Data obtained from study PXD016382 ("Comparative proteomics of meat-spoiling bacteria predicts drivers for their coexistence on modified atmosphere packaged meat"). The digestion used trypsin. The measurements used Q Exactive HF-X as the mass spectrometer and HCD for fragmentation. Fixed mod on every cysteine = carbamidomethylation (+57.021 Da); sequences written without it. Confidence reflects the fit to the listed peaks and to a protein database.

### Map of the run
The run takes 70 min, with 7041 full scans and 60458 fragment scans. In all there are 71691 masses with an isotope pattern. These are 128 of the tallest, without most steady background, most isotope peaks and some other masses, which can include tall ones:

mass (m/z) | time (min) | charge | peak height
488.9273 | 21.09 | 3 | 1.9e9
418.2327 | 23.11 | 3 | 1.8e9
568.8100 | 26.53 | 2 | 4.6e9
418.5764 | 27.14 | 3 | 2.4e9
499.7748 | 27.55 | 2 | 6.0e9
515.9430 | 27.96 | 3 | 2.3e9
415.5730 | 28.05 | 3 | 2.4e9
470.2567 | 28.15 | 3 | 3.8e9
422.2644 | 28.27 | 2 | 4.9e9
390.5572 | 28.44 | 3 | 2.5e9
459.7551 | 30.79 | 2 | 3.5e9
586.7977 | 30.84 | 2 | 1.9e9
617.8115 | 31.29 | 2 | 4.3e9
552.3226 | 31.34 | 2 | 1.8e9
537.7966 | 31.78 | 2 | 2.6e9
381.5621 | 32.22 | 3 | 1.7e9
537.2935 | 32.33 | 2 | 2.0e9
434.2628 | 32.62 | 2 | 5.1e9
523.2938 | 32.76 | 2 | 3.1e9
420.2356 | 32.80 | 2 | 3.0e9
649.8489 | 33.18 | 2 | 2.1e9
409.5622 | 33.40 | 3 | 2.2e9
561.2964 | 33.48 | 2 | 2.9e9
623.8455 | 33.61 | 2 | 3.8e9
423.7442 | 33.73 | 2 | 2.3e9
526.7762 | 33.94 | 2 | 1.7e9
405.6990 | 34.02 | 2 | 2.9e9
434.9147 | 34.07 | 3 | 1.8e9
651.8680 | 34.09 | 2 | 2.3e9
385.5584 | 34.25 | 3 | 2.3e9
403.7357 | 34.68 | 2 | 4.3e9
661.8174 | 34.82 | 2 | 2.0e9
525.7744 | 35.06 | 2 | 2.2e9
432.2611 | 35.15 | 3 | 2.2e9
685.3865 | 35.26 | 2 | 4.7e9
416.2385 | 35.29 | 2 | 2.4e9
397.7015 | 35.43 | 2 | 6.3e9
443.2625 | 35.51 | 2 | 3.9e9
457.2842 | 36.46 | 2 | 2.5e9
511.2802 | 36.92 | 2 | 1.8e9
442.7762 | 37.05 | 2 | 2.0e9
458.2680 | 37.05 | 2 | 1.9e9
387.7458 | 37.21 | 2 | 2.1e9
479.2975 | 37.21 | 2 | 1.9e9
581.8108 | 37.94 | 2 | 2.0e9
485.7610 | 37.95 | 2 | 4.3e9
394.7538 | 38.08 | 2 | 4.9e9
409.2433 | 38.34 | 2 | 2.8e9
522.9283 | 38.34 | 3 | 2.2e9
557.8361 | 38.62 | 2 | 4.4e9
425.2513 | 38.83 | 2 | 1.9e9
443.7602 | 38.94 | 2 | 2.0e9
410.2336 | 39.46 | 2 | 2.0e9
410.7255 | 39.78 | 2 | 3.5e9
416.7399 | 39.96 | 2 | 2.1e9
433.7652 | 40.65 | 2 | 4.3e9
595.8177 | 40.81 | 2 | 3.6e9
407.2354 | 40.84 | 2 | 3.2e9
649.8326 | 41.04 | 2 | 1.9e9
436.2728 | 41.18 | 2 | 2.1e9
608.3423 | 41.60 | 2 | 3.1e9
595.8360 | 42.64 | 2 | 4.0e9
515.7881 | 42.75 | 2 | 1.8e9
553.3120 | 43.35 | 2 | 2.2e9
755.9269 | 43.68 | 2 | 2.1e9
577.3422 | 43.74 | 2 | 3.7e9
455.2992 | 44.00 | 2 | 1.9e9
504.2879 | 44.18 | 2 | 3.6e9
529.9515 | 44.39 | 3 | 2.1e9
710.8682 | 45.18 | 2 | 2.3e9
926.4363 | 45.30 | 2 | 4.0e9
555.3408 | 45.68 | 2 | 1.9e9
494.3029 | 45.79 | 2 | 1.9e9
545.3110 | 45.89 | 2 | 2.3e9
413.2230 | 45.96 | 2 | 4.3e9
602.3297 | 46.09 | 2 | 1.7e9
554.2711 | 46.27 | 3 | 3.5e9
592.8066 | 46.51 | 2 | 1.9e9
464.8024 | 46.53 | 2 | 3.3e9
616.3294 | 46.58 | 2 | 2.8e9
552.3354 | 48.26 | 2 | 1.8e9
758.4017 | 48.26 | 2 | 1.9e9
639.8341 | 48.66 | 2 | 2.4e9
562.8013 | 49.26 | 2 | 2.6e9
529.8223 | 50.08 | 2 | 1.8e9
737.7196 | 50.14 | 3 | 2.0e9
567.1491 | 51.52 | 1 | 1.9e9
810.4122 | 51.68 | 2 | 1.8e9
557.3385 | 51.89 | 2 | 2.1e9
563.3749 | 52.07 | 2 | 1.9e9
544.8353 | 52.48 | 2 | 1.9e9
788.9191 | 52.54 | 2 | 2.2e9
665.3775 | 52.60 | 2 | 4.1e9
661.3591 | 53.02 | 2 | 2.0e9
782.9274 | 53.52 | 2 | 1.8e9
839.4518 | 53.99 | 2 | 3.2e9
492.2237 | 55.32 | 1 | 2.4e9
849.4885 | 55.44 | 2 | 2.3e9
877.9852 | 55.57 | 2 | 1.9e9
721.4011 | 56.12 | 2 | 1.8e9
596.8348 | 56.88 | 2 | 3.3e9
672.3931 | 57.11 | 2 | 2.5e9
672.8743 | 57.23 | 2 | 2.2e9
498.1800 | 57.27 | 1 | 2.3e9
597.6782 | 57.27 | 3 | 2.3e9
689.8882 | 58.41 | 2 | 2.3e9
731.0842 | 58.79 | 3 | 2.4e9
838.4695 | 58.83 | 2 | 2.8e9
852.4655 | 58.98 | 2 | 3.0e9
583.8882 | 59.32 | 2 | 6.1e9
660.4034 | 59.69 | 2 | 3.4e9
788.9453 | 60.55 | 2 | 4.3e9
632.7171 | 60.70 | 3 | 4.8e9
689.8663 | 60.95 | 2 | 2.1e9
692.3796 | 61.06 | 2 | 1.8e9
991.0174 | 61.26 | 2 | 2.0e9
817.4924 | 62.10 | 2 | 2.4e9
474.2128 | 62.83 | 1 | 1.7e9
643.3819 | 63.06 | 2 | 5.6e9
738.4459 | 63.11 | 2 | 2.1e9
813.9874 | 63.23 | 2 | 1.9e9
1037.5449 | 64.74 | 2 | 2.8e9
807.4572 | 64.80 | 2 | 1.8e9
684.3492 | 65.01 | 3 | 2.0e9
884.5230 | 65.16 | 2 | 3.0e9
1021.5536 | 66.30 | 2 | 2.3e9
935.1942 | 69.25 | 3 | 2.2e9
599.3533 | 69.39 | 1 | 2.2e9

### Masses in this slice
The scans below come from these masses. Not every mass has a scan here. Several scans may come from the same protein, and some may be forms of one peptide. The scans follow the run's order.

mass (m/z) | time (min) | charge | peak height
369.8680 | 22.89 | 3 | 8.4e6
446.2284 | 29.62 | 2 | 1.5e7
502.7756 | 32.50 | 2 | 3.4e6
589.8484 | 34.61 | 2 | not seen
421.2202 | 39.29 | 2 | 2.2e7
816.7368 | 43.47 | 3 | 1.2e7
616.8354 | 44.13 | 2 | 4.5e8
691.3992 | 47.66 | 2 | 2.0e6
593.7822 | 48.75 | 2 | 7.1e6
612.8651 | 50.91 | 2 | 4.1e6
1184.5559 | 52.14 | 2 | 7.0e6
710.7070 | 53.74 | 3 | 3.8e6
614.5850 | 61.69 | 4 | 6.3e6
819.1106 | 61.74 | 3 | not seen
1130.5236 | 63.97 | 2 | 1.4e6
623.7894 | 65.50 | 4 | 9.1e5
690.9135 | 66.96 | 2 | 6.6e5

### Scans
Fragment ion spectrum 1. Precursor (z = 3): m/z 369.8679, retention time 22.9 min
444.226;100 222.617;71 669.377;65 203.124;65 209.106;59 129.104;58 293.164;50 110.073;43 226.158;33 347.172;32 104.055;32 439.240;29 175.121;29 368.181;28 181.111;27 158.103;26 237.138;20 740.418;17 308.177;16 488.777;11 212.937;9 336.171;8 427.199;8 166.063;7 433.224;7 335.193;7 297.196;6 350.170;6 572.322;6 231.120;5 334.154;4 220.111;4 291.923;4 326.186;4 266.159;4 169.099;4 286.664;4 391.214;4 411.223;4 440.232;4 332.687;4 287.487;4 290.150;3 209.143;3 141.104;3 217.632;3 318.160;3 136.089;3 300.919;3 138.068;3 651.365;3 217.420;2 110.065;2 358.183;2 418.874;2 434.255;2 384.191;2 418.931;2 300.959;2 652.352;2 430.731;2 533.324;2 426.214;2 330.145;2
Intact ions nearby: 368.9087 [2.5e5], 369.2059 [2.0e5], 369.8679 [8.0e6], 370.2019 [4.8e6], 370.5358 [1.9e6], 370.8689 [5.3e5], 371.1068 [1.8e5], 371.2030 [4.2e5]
Proposed sequence: MVHAPKPGDR, very high
Protein: Putative cell wall-associated hydrolase (BTBSAS_30131, A0A1D2KP47)
Annotation:
175.121	y1
290.150	y2
347.172	y3
444.226	y4
222.617	y4++
572.322	y5
286.664	y5++
669.377	y6
335.193	y6++
740.418	y7
439.240	y8++
293.164	y8+++
488.777	y9++
231.120	b2
368.181	b3
220.111	b4++
332.687	b6++
330.145	y3-NH3
426.214	y4-H2O
427.199	y4-NH3
651.365	y6-H2O
652.352	y6-NH3
326.186	y6-H2O++
430.731	y8-NH3++
350.170	b3-H2O
203.124	a2
141.104	int. AP-CO
169.099	int. AP
181.111	int. HA-CO
209.106	int. HA
209.143	int. VH-CO
226.158	int. PK
237.138	int. VH
297.196	int. APK
308.177	int. VHA
434.255	int. HAPK
104.055	imm(M)
110.073	imm(H)

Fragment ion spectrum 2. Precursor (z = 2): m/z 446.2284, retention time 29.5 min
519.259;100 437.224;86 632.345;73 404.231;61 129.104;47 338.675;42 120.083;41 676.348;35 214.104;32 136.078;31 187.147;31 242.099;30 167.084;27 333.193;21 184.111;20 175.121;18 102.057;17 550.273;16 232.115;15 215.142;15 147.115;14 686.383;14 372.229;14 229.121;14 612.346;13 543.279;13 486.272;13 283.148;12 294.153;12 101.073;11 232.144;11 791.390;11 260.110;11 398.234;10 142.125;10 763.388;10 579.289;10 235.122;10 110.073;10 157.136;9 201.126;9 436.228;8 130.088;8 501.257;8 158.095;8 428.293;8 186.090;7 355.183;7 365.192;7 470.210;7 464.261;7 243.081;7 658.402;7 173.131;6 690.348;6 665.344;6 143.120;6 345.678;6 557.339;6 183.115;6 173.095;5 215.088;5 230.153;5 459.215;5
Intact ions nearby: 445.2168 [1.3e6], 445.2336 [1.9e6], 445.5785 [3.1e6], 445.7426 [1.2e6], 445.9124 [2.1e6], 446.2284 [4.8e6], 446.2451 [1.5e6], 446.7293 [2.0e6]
Proposed sequence: QMIDATGR, very high
Protein: Ribulose-phosphate 3-epimerase (rpe, A0A1D2LDR8)
Annotation:
175.121	y1
232.144	y2
333.193	y3
404.231	y4
519.259	y5
632.345	y6
763.388	y7
260.110	b2
158.095	y1-NH3
242.099	b2-H2O
243.081	b2-NH3
355.183	b3-H2O
470.210	b4-H2O
101.073	a1
232.115	a2
437.224	precursor-H2O++
173.095	int. AT
201.126	int. ID-CO
229.121	int. ID
Probably co-isolated: KVTVEEVNAAM[Oxidation]K (3+), giving y1 147.115, y2 294.153, y3 365.192, b4 428.293, y4 436.228, y5 550.273, b5 557.339, b6 686.383

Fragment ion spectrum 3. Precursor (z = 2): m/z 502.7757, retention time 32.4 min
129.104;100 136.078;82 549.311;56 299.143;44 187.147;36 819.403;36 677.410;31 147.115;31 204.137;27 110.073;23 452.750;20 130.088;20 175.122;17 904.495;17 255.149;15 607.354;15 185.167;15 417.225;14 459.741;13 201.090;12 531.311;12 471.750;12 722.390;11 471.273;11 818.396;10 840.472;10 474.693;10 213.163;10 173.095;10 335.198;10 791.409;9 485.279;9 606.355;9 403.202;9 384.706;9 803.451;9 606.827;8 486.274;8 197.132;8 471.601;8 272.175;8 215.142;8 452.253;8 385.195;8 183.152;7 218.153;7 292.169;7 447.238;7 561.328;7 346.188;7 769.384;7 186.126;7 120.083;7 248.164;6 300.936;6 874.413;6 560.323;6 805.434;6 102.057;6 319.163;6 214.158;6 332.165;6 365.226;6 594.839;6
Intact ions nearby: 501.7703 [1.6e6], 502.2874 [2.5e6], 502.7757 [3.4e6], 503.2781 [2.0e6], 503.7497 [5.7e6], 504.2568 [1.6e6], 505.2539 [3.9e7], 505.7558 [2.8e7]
Proposed sequence: YYKPSFAK isolated at M+1, very high
Protein: Putative cell wall-associated hydrolase (BTBSAS_30131, A0A1D2KP47)
Annotation:
147.115	y1
218.153	y2
365.226	y3
452.253	y4
549.311	y5
677.410	y6
840.472	y7
129.104	y1-H2O
130.088	y1-NH3
299.143	a2
332.165	int. PSF
403.202	int. PSFA
120.083	imm(F)
136.078	imm(Y)

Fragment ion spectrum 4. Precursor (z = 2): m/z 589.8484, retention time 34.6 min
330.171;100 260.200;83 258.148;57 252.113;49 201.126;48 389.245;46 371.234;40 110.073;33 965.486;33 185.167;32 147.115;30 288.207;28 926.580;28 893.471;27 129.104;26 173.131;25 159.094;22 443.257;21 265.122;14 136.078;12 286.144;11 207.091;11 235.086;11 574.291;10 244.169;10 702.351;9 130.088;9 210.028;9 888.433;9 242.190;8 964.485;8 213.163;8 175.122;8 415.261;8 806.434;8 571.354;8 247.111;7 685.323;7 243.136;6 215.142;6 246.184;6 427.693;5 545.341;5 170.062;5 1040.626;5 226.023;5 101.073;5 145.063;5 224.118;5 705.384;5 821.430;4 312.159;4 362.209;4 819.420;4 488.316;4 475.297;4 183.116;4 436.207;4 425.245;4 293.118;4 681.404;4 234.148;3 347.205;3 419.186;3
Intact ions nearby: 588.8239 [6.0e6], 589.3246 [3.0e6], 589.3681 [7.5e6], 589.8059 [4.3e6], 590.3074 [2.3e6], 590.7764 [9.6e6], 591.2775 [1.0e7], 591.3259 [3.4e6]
Proposed sequence: HNPLQTQIVK isolated at M+1, very high
Protein: Alpha/beta hydrolase (BTBSAS_10159, A0A1D2K056)
Annotation:
147.115	y1
246.184	y2
415.261	y7++
926.580	y8
1040.626	y9
252.113	b2
819.420	b7
129.104	y1-H2O
130.088	y1-NH3
571.354	y5-NH3
235.086	b2-NH3
224.118	a2
101.073	imm(Q)
110.073	imm(H)

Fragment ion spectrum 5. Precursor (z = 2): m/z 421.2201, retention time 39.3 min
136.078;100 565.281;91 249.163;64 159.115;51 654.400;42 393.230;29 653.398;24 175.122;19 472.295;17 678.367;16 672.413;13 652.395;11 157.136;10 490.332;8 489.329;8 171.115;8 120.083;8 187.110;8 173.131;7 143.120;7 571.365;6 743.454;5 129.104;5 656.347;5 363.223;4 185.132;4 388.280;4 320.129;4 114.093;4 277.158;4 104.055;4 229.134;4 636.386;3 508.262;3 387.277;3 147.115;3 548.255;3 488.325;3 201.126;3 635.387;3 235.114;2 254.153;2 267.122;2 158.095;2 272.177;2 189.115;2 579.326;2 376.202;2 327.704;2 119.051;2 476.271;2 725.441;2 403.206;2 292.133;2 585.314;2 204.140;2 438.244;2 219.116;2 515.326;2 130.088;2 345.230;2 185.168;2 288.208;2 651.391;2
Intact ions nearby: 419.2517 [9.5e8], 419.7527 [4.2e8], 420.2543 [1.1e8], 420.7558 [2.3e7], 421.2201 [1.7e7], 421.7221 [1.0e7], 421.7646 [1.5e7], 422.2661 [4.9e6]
Proposed sequence: YIGDFAR, high
Protein: Ribulose-phosphate 3-epimerase (rpe, A0A1D2LDR8)
Annotation:
175.122	y1
393.230	y3
508.262	y4
565.281	y5
678.367	y6
277.158	b2
158.095	y1-NH3
229.134	y2-NH3
376.202	y3-NH3
548.255	y5-NH3
249.163	a2
219.116	int. FA
320.129	int. GDF
120.083	imm(F)
136.078	imm(Y)
Probably co-isolated: VATVSLPR (2+), giving b2 171.115, y2 272.177, y4 472.295, y5 571.365, y6 672.413, y7 743.454

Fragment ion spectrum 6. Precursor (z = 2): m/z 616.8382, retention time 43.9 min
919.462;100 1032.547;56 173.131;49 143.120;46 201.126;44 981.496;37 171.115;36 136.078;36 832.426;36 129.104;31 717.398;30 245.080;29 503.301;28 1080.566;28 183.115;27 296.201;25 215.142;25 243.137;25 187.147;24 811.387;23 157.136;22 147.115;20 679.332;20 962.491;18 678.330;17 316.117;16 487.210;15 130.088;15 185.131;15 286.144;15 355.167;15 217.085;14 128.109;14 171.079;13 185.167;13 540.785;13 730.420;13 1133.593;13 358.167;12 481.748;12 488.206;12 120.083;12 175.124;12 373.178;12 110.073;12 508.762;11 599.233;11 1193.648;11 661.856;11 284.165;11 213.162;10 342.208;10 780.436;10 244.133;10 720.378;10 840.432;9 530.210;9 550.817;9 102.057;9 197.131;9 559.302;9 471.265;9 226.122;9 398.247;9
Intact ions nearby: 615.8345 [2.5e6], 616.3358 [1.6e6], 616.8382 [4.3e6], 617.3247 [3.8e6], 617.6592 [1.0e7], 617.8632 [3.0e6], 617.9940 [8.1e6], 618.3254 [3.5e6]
Proposed sequence: VTLSDVDSLQR, very high
Protein: N-acetyltransferase (CNY62_03080, A0A1D2LWG5)
Annotation:
175.124	y1
503.301	y4
717.398	y6
832.426	y7
919.462	y8
1032.547	y9
1133.593	y10
201.126	b2
183.115	b2-H2O
296.201	b3-H2O
173.131	a2

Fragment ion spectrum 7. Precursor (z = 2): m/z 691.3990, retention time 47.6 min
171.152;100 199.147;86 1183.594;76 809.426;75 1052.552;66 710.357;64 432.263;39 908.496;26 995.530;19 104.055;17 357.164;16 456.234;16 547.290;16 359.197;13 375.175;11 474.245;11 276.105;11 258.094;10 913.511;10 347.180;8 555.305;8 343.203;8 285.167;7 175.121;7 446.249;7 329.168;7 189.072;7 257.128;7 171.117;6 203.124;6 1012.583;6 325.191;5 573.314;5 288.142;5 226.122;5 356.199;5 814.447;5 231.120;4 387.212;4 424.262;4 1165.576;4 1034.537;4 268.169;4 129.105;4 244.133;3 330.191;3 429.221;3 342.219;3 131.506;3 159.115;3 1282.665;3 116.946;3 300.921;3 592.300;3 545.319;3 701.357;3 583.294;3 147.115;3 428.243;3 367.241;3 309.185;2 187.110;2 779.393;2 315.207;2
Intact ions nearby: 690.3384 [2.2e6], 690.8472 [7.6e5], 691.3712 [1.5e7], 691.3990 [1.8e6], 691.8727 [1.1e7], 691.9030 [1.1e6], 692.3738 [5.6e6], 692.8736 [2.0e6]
Proposed sequence: IGAGAVVINDIPDK, high
Protein: Serine acetyltransferase (cysE, A0A1D2KCX0)
Annotation:
147.115	y1
359.197	y3
701.357	y6
814.447	y7
913.511	y8
1012.583	y9
171.117	b2
129.105	y1-H2O
244.133	y2-H2O
Probably co-isolated: VVMGSVVYDGSLR (2+), giving y1 175.121, b2 199.147, b3 330.191, b4 387.212, y4 432.263, b5 474.245, y5 547.290, b6 573.314, y6 710.357, y7 809.426, y8 908.496, y9 995.530, y10 1052.552, y11 1183.594, y12 1282.665

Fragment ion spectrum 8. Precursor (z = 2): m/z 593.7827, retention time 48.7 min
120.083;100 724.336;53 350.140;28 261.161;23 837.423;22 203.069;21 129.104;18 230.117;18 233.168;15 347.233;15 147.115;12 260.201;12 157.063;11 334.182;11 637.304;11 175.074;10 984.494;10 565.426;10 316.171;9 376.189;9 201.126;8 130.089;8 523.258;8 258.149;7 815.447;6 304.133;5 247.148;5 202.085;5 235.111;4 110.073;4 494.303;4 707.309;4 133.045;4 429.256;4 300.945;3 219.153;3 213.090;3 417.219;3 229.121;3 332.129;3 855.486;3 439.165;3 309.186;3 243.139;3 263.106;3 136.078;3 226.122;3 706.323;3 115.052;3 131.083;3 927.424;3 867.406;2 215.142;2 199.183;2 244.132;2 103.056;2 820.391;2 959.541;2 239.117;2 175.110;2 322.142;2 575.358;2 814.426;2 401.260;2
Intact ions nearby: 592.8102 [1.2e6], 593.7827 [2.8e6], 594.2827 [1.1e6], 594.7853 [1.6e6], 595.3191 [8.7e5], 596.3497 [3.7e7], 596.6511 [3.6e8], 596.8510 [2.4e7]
Proposed sequence: SDFLSNFDNK, very high
Protein: PASTA domain-containing protein (CNY62_05020, A0A291BXH5)
Annotation:
147.115	y1
261.161	y2
376.189	y3
523.258	y4
637.304	y5
724.336	y6
837.423	y7
984.494	y8
203.069	b2
350.140	b3
129.104	y1-H2O
130.089	y1-NH3
244.132	y2-NH3
706.323	y6-H2O
707.309	y6-NH3
820.391	y7-NH3
332.129	b3-H2O
175.074	a2
322.142	a3
201.126	int. LS
202.085	int. SN
235.111	int. DF-CO
263.106	int. DF
120.083	imm(F)

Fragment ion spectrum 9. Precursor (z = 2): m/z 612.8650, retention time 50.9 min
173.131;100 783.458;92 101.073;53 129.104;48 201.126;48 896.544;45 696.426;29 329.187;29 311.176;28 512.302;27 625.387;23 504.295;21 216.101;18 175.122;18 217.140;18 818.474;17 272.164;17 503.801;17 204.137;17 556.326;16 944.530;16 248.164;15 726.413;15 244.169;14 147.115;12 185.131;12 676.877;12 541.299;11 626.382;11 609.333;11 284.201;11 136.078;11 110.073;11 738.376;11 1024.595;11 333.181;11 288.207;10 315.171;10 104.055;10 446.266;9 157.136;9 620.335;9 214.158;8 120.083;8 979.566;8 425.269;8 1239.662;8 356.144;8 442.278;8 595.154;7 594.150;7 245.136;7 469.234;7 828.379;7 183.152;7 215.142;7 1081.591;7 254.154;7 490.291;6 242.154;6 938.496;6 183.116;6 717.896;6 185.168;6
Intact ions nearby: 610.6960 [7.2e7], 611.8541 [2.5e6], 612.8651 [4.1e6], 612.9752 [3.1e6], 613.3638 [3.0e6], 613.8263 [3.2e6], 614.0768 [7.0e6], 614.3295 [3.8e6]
Proposed sequence: LSQLSALSHIR, very high
Protein: Bacteriocin immunity protein (BTBSAS_260014, A0A2X0S7H9)
Annotation:
175.122	y1
288.207	y2
425.269	y3
512.302	y4
625.387	y5
696.426	y6
783.458	y7
896.544	y8
556.326	y10++
201.126	b2
329.187	b3
503.801	y9-H2O++
504.295	y9-NH3++
183.116	b2-H2O
311.176	b3-H2O
173.131	a2
157.136	int. AL-CO
185.131	int. AL
214.158	int. QL-CO
216.101	int. SQ
242.154	int. QL
254.154	int. LSA-H2O
272.164	int. LSA
101.073	imm(Q)
110.073	imm(H)

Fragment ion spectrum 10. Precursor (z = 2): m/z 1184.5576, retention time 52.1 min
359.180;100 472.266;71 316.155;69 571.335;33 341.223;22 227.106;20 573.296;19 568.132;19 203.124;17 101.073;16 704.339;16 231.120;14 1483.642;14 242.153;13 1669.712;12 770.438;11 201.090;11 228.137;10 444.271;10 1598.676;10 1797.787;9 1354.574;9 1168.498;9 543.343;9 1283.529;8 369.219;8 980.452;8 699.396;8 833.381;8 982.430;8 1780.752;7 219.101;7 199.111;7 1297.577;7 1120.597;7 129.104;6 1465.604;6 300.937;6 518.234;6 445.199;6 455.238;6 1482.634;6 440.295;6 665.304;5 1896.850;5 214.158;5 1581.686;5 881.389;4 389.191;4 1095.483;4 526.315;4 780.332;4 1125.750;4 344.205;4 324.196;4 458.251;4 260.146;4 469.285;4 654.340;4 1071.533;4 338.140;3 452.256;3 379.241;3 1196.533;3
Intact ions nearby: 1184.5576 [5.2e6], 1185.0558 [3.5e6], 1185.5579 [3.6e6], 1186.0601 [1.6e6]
Proposed sequence: MVQLVQADGETTDFEMKEPEA, very high
Protein: Exodeoxyribonuclease 7 small subunit (xseB, A0A1D2LNW5)
Annotation:
219.101	y2
316.155	y3
445.199	y4
573.296	y5
704.339	y6
833.381	y7
980.452	y8
1095.483	y9
1196.533	y10
1297.577	y11
1483.642	y13
1598.676	y14
1669.712	y15
1797.787	y16
1896.850	y17
231.120	b2
359.180	b3
472.266	b4
571.335	b5
699.396	b6
770.438	b7
1071.533	b10
201.090	y2-H2O
1780.752	y16-NH3
455.238	b4-NH3
203.124	a2
444.271	a4
543.343	a5
199.111	int. EP-CO
214.158	int. QL-CO
227.106	int. EP
228.137	int. VQ
242.153	int. QL
260.146	int. MK
341.223	int. VQL
389.191	int. EMK
440.295	int. VQLV
469.285	int. QLVQ
518.234	int. EMKE
101.073	imm(Q)

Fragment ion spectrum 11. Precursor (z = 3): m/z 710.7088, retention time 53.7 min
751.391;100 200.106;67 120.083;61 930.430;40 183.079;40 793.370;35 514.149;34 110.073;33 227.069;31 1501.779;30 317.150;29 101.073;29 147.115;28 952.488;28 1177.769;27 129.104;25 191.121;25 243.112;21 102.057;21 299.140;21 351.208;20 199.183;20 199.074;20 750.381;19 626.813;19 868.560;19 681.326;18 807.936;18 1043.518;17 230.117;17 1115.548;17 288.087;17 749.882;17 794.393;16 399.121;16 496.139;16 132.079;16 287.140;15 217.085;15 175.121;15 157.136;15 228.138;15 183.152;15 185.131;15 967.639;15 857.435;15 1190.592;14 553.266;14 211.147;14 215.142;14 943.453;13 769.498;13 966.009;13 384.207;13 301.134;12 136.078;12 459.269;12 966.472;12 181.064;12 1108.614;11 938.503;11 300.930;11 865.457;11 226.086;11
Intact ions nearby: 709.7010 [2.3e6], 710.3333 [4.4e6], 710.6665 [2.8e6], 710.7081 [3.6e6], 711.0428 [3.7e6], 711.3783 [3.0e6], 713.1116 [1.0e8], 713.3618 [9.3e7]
Proposed sequence: AQSTQIPTLFIHGFNGNER, very high
Protein: Alpha/beta hydrolase (BTBSAS_10159, A0A1D2K056)
Annotation:
175.121	y1
793.370	y7
930.430	y8
1043.518	y9
1190.592	y10
1501.779	y13
751.391	y13++
807.936	y14++
966.009	y17++
200.106	b2
287.140	b3
183.079	b2-NH3
299.140	int. QST-H2O
317.150	int. QST
459.269	int. PTLF
101.073	imm(Q)
102.057	imm(E)
110.073	imm(H)
120.083	imm(F)

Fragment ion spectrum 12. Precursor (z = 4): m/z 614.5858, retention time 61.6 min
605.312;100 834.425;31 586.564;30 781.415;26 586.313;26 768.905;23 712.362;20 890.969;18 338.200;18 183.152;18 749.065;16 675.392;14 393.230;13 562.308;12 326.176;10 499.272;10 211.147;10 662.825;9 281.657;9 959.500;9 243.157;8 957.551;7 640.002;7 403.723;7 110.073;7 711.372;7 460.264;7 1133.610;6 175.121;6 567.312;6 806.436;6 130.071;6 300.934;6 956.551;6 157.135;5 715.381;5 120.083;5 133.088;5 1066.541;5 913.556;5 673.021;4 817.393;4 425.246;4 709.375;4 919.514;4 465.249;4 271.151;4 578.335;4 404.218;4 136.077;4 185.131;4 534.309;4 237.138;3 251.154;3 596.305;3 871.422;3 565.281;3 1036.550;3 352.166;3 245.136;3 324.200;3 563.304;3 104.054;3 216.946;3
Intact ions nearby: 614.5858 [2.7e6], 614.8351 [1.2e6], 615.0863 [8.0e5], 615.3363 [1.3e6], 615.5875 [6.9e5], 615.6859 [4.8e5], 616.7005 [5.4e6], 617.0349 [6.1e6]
Relative to scan 5, the neutral mass is about 1613.89 Da heavier. The peaks in common include that scan's y1, y3 and y5.
Proposed sequence: LPLDVHLMIVDPDRYIGDFAR, very high
Protein: Ribulose-phosphate 3-epimerase (rpe, A0A1D2LDR8)
Annotation:
175.121	y1
393.230	y3
565.281	y5
499.272	y8++
605.312	y10++
662.825	y11++
712.362	y12++
768.905	y13++
834.425	y14++
890.969	y15++
959.500	y16++
640.002	y16+++
673.021	y17+++
1066.541	y18++
711.372	y18+++
749.065	y19+++
781.415	y20+++
586.313	y20++++
211.147	b2
675.392	b6
338.200	b6++
919.514	b8
460.264	b8++
596.305	y10-H2O++
183.152	a2
237.138	int. VH
245.136	int. LM
251.154	int. HL
326.176	int. PLD
352.166	int. DVH
425.246	int. PLDV
465.249	int. LDVH
562.308	int. PLDVH
104.054	imm(M)
110.073	imm(H)
120.083	imm(F)
136.077	imm(Y)
586.564	y20++++ isotope

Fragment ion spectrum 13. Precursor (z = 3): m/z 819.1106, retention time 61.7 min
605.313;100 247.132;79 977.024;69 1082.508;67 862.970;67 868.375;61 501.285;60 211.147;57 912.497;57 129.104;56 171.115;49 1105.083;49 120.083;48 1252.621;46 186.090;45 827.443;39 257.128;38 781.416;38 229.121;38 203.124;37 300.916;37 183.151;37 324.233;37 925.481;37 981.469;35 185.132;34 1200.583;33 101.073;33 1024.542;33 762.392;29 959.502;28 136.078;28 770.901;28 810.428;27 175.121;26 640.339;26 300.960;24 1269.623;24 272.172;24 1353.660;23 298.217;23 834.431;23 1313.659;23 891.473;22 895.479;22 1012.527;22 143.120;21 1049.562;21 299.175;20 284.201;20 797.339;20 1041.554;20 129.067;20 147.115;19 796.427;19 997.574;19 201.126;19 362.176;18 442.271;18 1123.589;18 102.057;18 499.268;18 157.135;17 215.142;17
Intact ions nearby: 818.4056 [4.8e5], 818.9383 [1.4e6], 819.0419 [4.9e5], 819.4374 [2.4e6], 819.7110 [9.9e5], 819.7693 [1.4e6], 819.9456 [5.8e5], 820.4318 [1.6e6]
Same neutral mass as scan 12, at another charge and at about the same time. Recurring here: scan 12's b2, y1, y8++, y10++, y14++, y16++ and y20+++.
Proposed sequence: LPLDVHLMIVDPDRYIGDFAR, high
Protein: Ribulose-phosphate 3-epimerase (rpe, A0A1D2LDR8)
Annotation:
175.121	y1
499.268	y8++
605.313	y10++
834.431	y14++
959.502	y16++
781.416	y20+++
211.147	b2
324.233	b3
183.151	a2
120.083	imm(F)
136.078	imm(Y)
Probably co-isolated: ALIANMVEGVSTGFTK (2+), giving y1 147.115, b2 185.132, b3 298.217, y6 640.339, y8 796.427, y9 925.481, y10 1024.542

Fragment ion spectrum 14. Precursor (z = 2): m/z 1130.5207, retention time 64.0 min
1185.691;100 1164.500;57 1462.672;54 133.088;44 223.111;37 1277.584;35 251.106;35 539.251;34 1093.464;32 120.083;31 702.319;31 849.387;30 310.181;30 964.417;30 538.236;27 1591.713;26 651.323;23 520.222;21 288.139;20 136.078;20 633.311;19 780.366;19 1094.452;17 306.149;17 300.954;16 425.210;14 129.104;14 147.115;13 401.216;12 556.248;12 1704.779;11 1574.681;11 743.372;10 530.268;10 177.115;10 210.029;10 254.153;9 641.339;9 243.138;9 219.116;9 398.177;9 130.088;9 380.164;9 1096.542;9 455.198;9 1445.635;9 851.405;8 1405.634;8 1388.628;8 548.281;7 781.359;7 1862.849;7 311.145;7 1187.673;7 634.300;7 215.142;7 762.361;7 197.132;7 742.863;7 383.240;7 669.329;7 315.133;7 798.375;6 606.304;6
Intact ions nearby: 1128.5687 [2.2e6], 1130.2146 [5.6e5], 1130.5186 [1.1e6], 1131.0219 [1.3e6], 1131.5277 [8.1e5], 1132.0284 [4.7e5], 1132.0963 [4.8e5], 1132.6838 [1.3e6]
Proposed sequence: SYFGTLEGQLAEDFYNDYK, very high
Protein: PASTA domain-containing protein (CNY62_05020, A0A291BXH5)
Annotation:
147.115	y1
310.181	y2
425.210	y3
539.251	y4
702.319	y5
849.387	y6
964.417	y7
1093.464	y8
1164.500	y9
1277.584	y10
1405.634	y11
1462.672	y12
1591.713	y13
1704.779	y14
1862.849	y16
251.106	b2
398.177	b3
455.198	b4
556.248	b5
669.329	b6
798.375	b7
1096.542	b10
129.104	y1-H2O
130.088	y1-NH3
1388.628	y11-NH3
1445.635	y12-NH3
1574.681	y13-NH3
380.164	b3-H2O
538.236	b5-H2O
651.323	b6-H2O
780.366	b7-H2O
223.111	a2
641.339	a6
197.132	int. TL-H2O
215.142	int. TL
243.138	int. LE
288.139	int. FGT-H2O
306.149	int. FGT
311.145	int. YF
315.133	int. EGQ
120.083	imm(F)
136.078	imm(Y)

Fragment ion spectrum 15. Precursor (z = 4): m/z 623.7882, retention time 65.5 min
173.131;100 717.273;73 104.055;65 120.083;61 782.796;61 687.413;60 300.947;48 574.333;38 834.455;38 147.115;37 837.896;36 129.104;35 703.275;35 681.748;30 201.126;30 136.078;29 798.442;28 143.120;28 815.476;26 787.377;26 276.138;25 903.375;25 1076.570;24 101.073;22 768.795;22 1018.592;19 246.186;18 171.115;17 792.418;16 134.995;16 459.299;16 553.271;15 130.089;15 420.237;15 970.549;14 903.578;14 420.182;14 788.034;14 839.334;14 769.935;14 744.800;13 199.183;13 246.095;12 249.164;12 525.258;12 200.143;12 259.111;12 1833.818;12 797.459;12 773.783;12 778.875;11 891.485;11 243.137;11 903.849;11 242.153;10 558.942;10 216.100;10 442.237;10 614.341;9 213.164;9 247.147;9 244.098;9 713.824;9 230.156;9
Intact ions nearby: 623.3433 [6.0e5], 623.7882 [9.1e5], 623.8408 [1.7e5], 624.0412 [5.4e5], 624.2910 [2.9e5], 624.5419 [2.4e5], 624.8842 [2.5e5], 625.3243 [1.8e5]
Proposed sequence: MNEETNVTFEEAMIQLDNVVK + a calcium ion in place of two protons (+37.947 Da) (site open), high
Protein: Exodeoxyribonuclease 7 small subunit (xseB, A0A1D2LNW5)
Annotation:
147.115	y1
246.186	y2
173.131	y3++
459.299	y4
230.156	y4++
574.333	y5
687.413	y6
815.476	y7
787.377	y13++
837.896	y14++
246.095	b2
129.104	y1-H2O
130.089	y1-NH3
797.459	y7-H2O
798.442	y7-NH3
442.237	int. LDNV
101.073	imm(Q)
104.055	imm(M)
120.083	imm(F)

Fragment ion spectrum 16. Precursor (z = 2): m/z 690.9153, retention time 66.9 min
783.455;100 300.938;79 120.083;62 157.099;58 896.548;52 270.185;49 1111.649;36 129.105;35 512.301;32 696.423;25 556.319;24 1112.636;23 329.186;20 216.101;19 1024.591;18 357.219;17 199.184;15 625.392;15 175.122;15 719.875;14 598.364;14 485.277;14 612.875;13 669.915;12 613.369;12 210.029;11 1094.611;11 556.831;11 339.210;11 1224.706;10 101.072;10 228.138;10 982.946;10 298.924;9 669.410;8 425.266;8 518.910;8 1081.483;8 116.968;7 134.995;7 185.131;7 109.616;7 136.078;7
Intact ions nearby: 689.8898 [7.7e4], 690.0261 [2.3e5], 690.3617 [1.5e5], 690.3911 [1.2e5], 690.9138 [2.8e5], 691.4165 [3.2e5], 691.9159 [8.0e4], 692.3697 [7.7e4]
Compared with scan 9, this peptide measures about 156.10 Da heavier. Shared peaks include scan 9's y1, y3, y4, y5, y6, y7, y8 and y10++. Shifted by that mass: that scan's b2 to 357.219 (b3 here), b3 to 485.277 (b4 here).
Proposed sequence: [Carbamyl]-LLSQLSALSHIR, high
Protein: Bacteriocin immunity protein (BTBSAS_260014, A0A2X0S7H9)
Annotation:
175.122	y1
425.266	y3
512.301	y4
625.392	y5
696.423	y6
783.455	y7
896.548	y8
1024.591	y9
1111.649	y10
556.319	y10++
1224.706	y11
612.875	y11++
157.099	b1
270.185	b2
357.219	b3
485.277	b4
598.364	b5
1094.611	y10-NH3
339.210	b3-H2O
129.105	a1
185.131	int. AL
216.101	int. SQ
329.186	int. LSQ
101.072	imm(Q)

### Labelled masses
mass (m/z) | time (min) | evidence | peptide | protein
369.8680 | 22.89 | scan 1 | MVHAPKPGDR | Putative cell wall-associated hydrolase (A0A1D2KP47)
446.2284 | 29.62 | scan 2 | QMIDATGR | rpe
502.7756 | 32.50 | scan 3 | YYKPSFAK isolated at M+1 | Putative cell wall-associated hydrolase (A0A1D2KP47)
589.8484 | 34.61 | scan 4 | HNPLQTQIVK isolated at M+1 | Alpha/beta hydrolase (A0A1D2K056)
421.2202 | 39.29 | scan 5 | YIGDFAR | rpe
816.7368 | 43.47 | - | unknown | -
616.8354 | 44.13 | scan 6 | VTLSDVDSLQR | N-acetyltransferase (A0A1D2LWG5)
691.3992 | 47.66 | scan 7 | IGAGAVVINDIPDK | cysE
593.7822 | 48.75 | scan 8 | SDFLSNFDNK | PASTA domain-containing protein (A0A291BXH5)
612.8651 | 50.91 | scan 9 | LSQLSALSHIR | Bacteriocin immunity protein (A0A2X0S7H9)
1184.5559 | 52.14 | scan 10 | MVQLVQADGETTDFEMKEPEA | xseB
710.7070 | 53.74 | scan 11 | AQSTQIPTLFIHGFNGNER | Alpha/beta hydrolase (A0A1D2K056)
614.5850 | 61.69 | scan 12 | LPLDVHLMIVDPDRYIGDFAR | rpe
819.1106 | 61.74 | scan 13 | LPLDVHLMIVDPDRYIGDFAR | rpe
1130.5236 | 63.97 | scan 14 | SYFGTLEGQLAEDFYNDYK | PASTA domain-containing protein (A0A291BXH5)
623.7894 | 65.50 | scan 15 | MNEETNVTFEEAMIQLDNVVK with a calcium ion in place of two protons (+37.947 Da); the site is not settled | xseB
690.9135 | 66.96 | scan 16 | [Carbamyl]-LLSQLSALSHIR | Bacteriocin immunity protein (A0A2X0S7H9)

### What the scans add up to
- Scans 1 and 3: 2 peptides of Putative cell wall-associated hydrolase (BTBSAS_30131, A0A1D2KP47). These scans cover residues 119-128 and 136-143 of its 147 residues.
- Scans 2, 5, 12 and 13: 3 peptides of Ribulose-phosphate 3-epimerase (rpe, A0A1D2LDR8). These scans cover residues 60-80 and 160-167 of its 217 residues.
- Scans 4 and 11: 2 peptides of Alpha/beta hydrolase (BTBSAS_10159, A0A1D2K056). These scans cover residues 34-52 and 233-242 of its 271 residues.
- Scans 8 and 14: 2 peptides of PASTA domain-containing protein (CNY62_05020, A0A291BXH5). These scans cover residues 15-24 and 405-423 of its 515 residues.
- Scans 9 and 16: 2 peptides of Bacteriocin immunity protein (BTBSAS_260014, A0A2X0S7H9). These scans cover residues 81-92 of its 95 residues.
- Scans 10 and 15: 2 peptides of Exodeoxyribonuclease 7 small subunit (xseB, A0A1D2LNW5). These scans cover residues 1-21 and 58-78 of its 78 residues.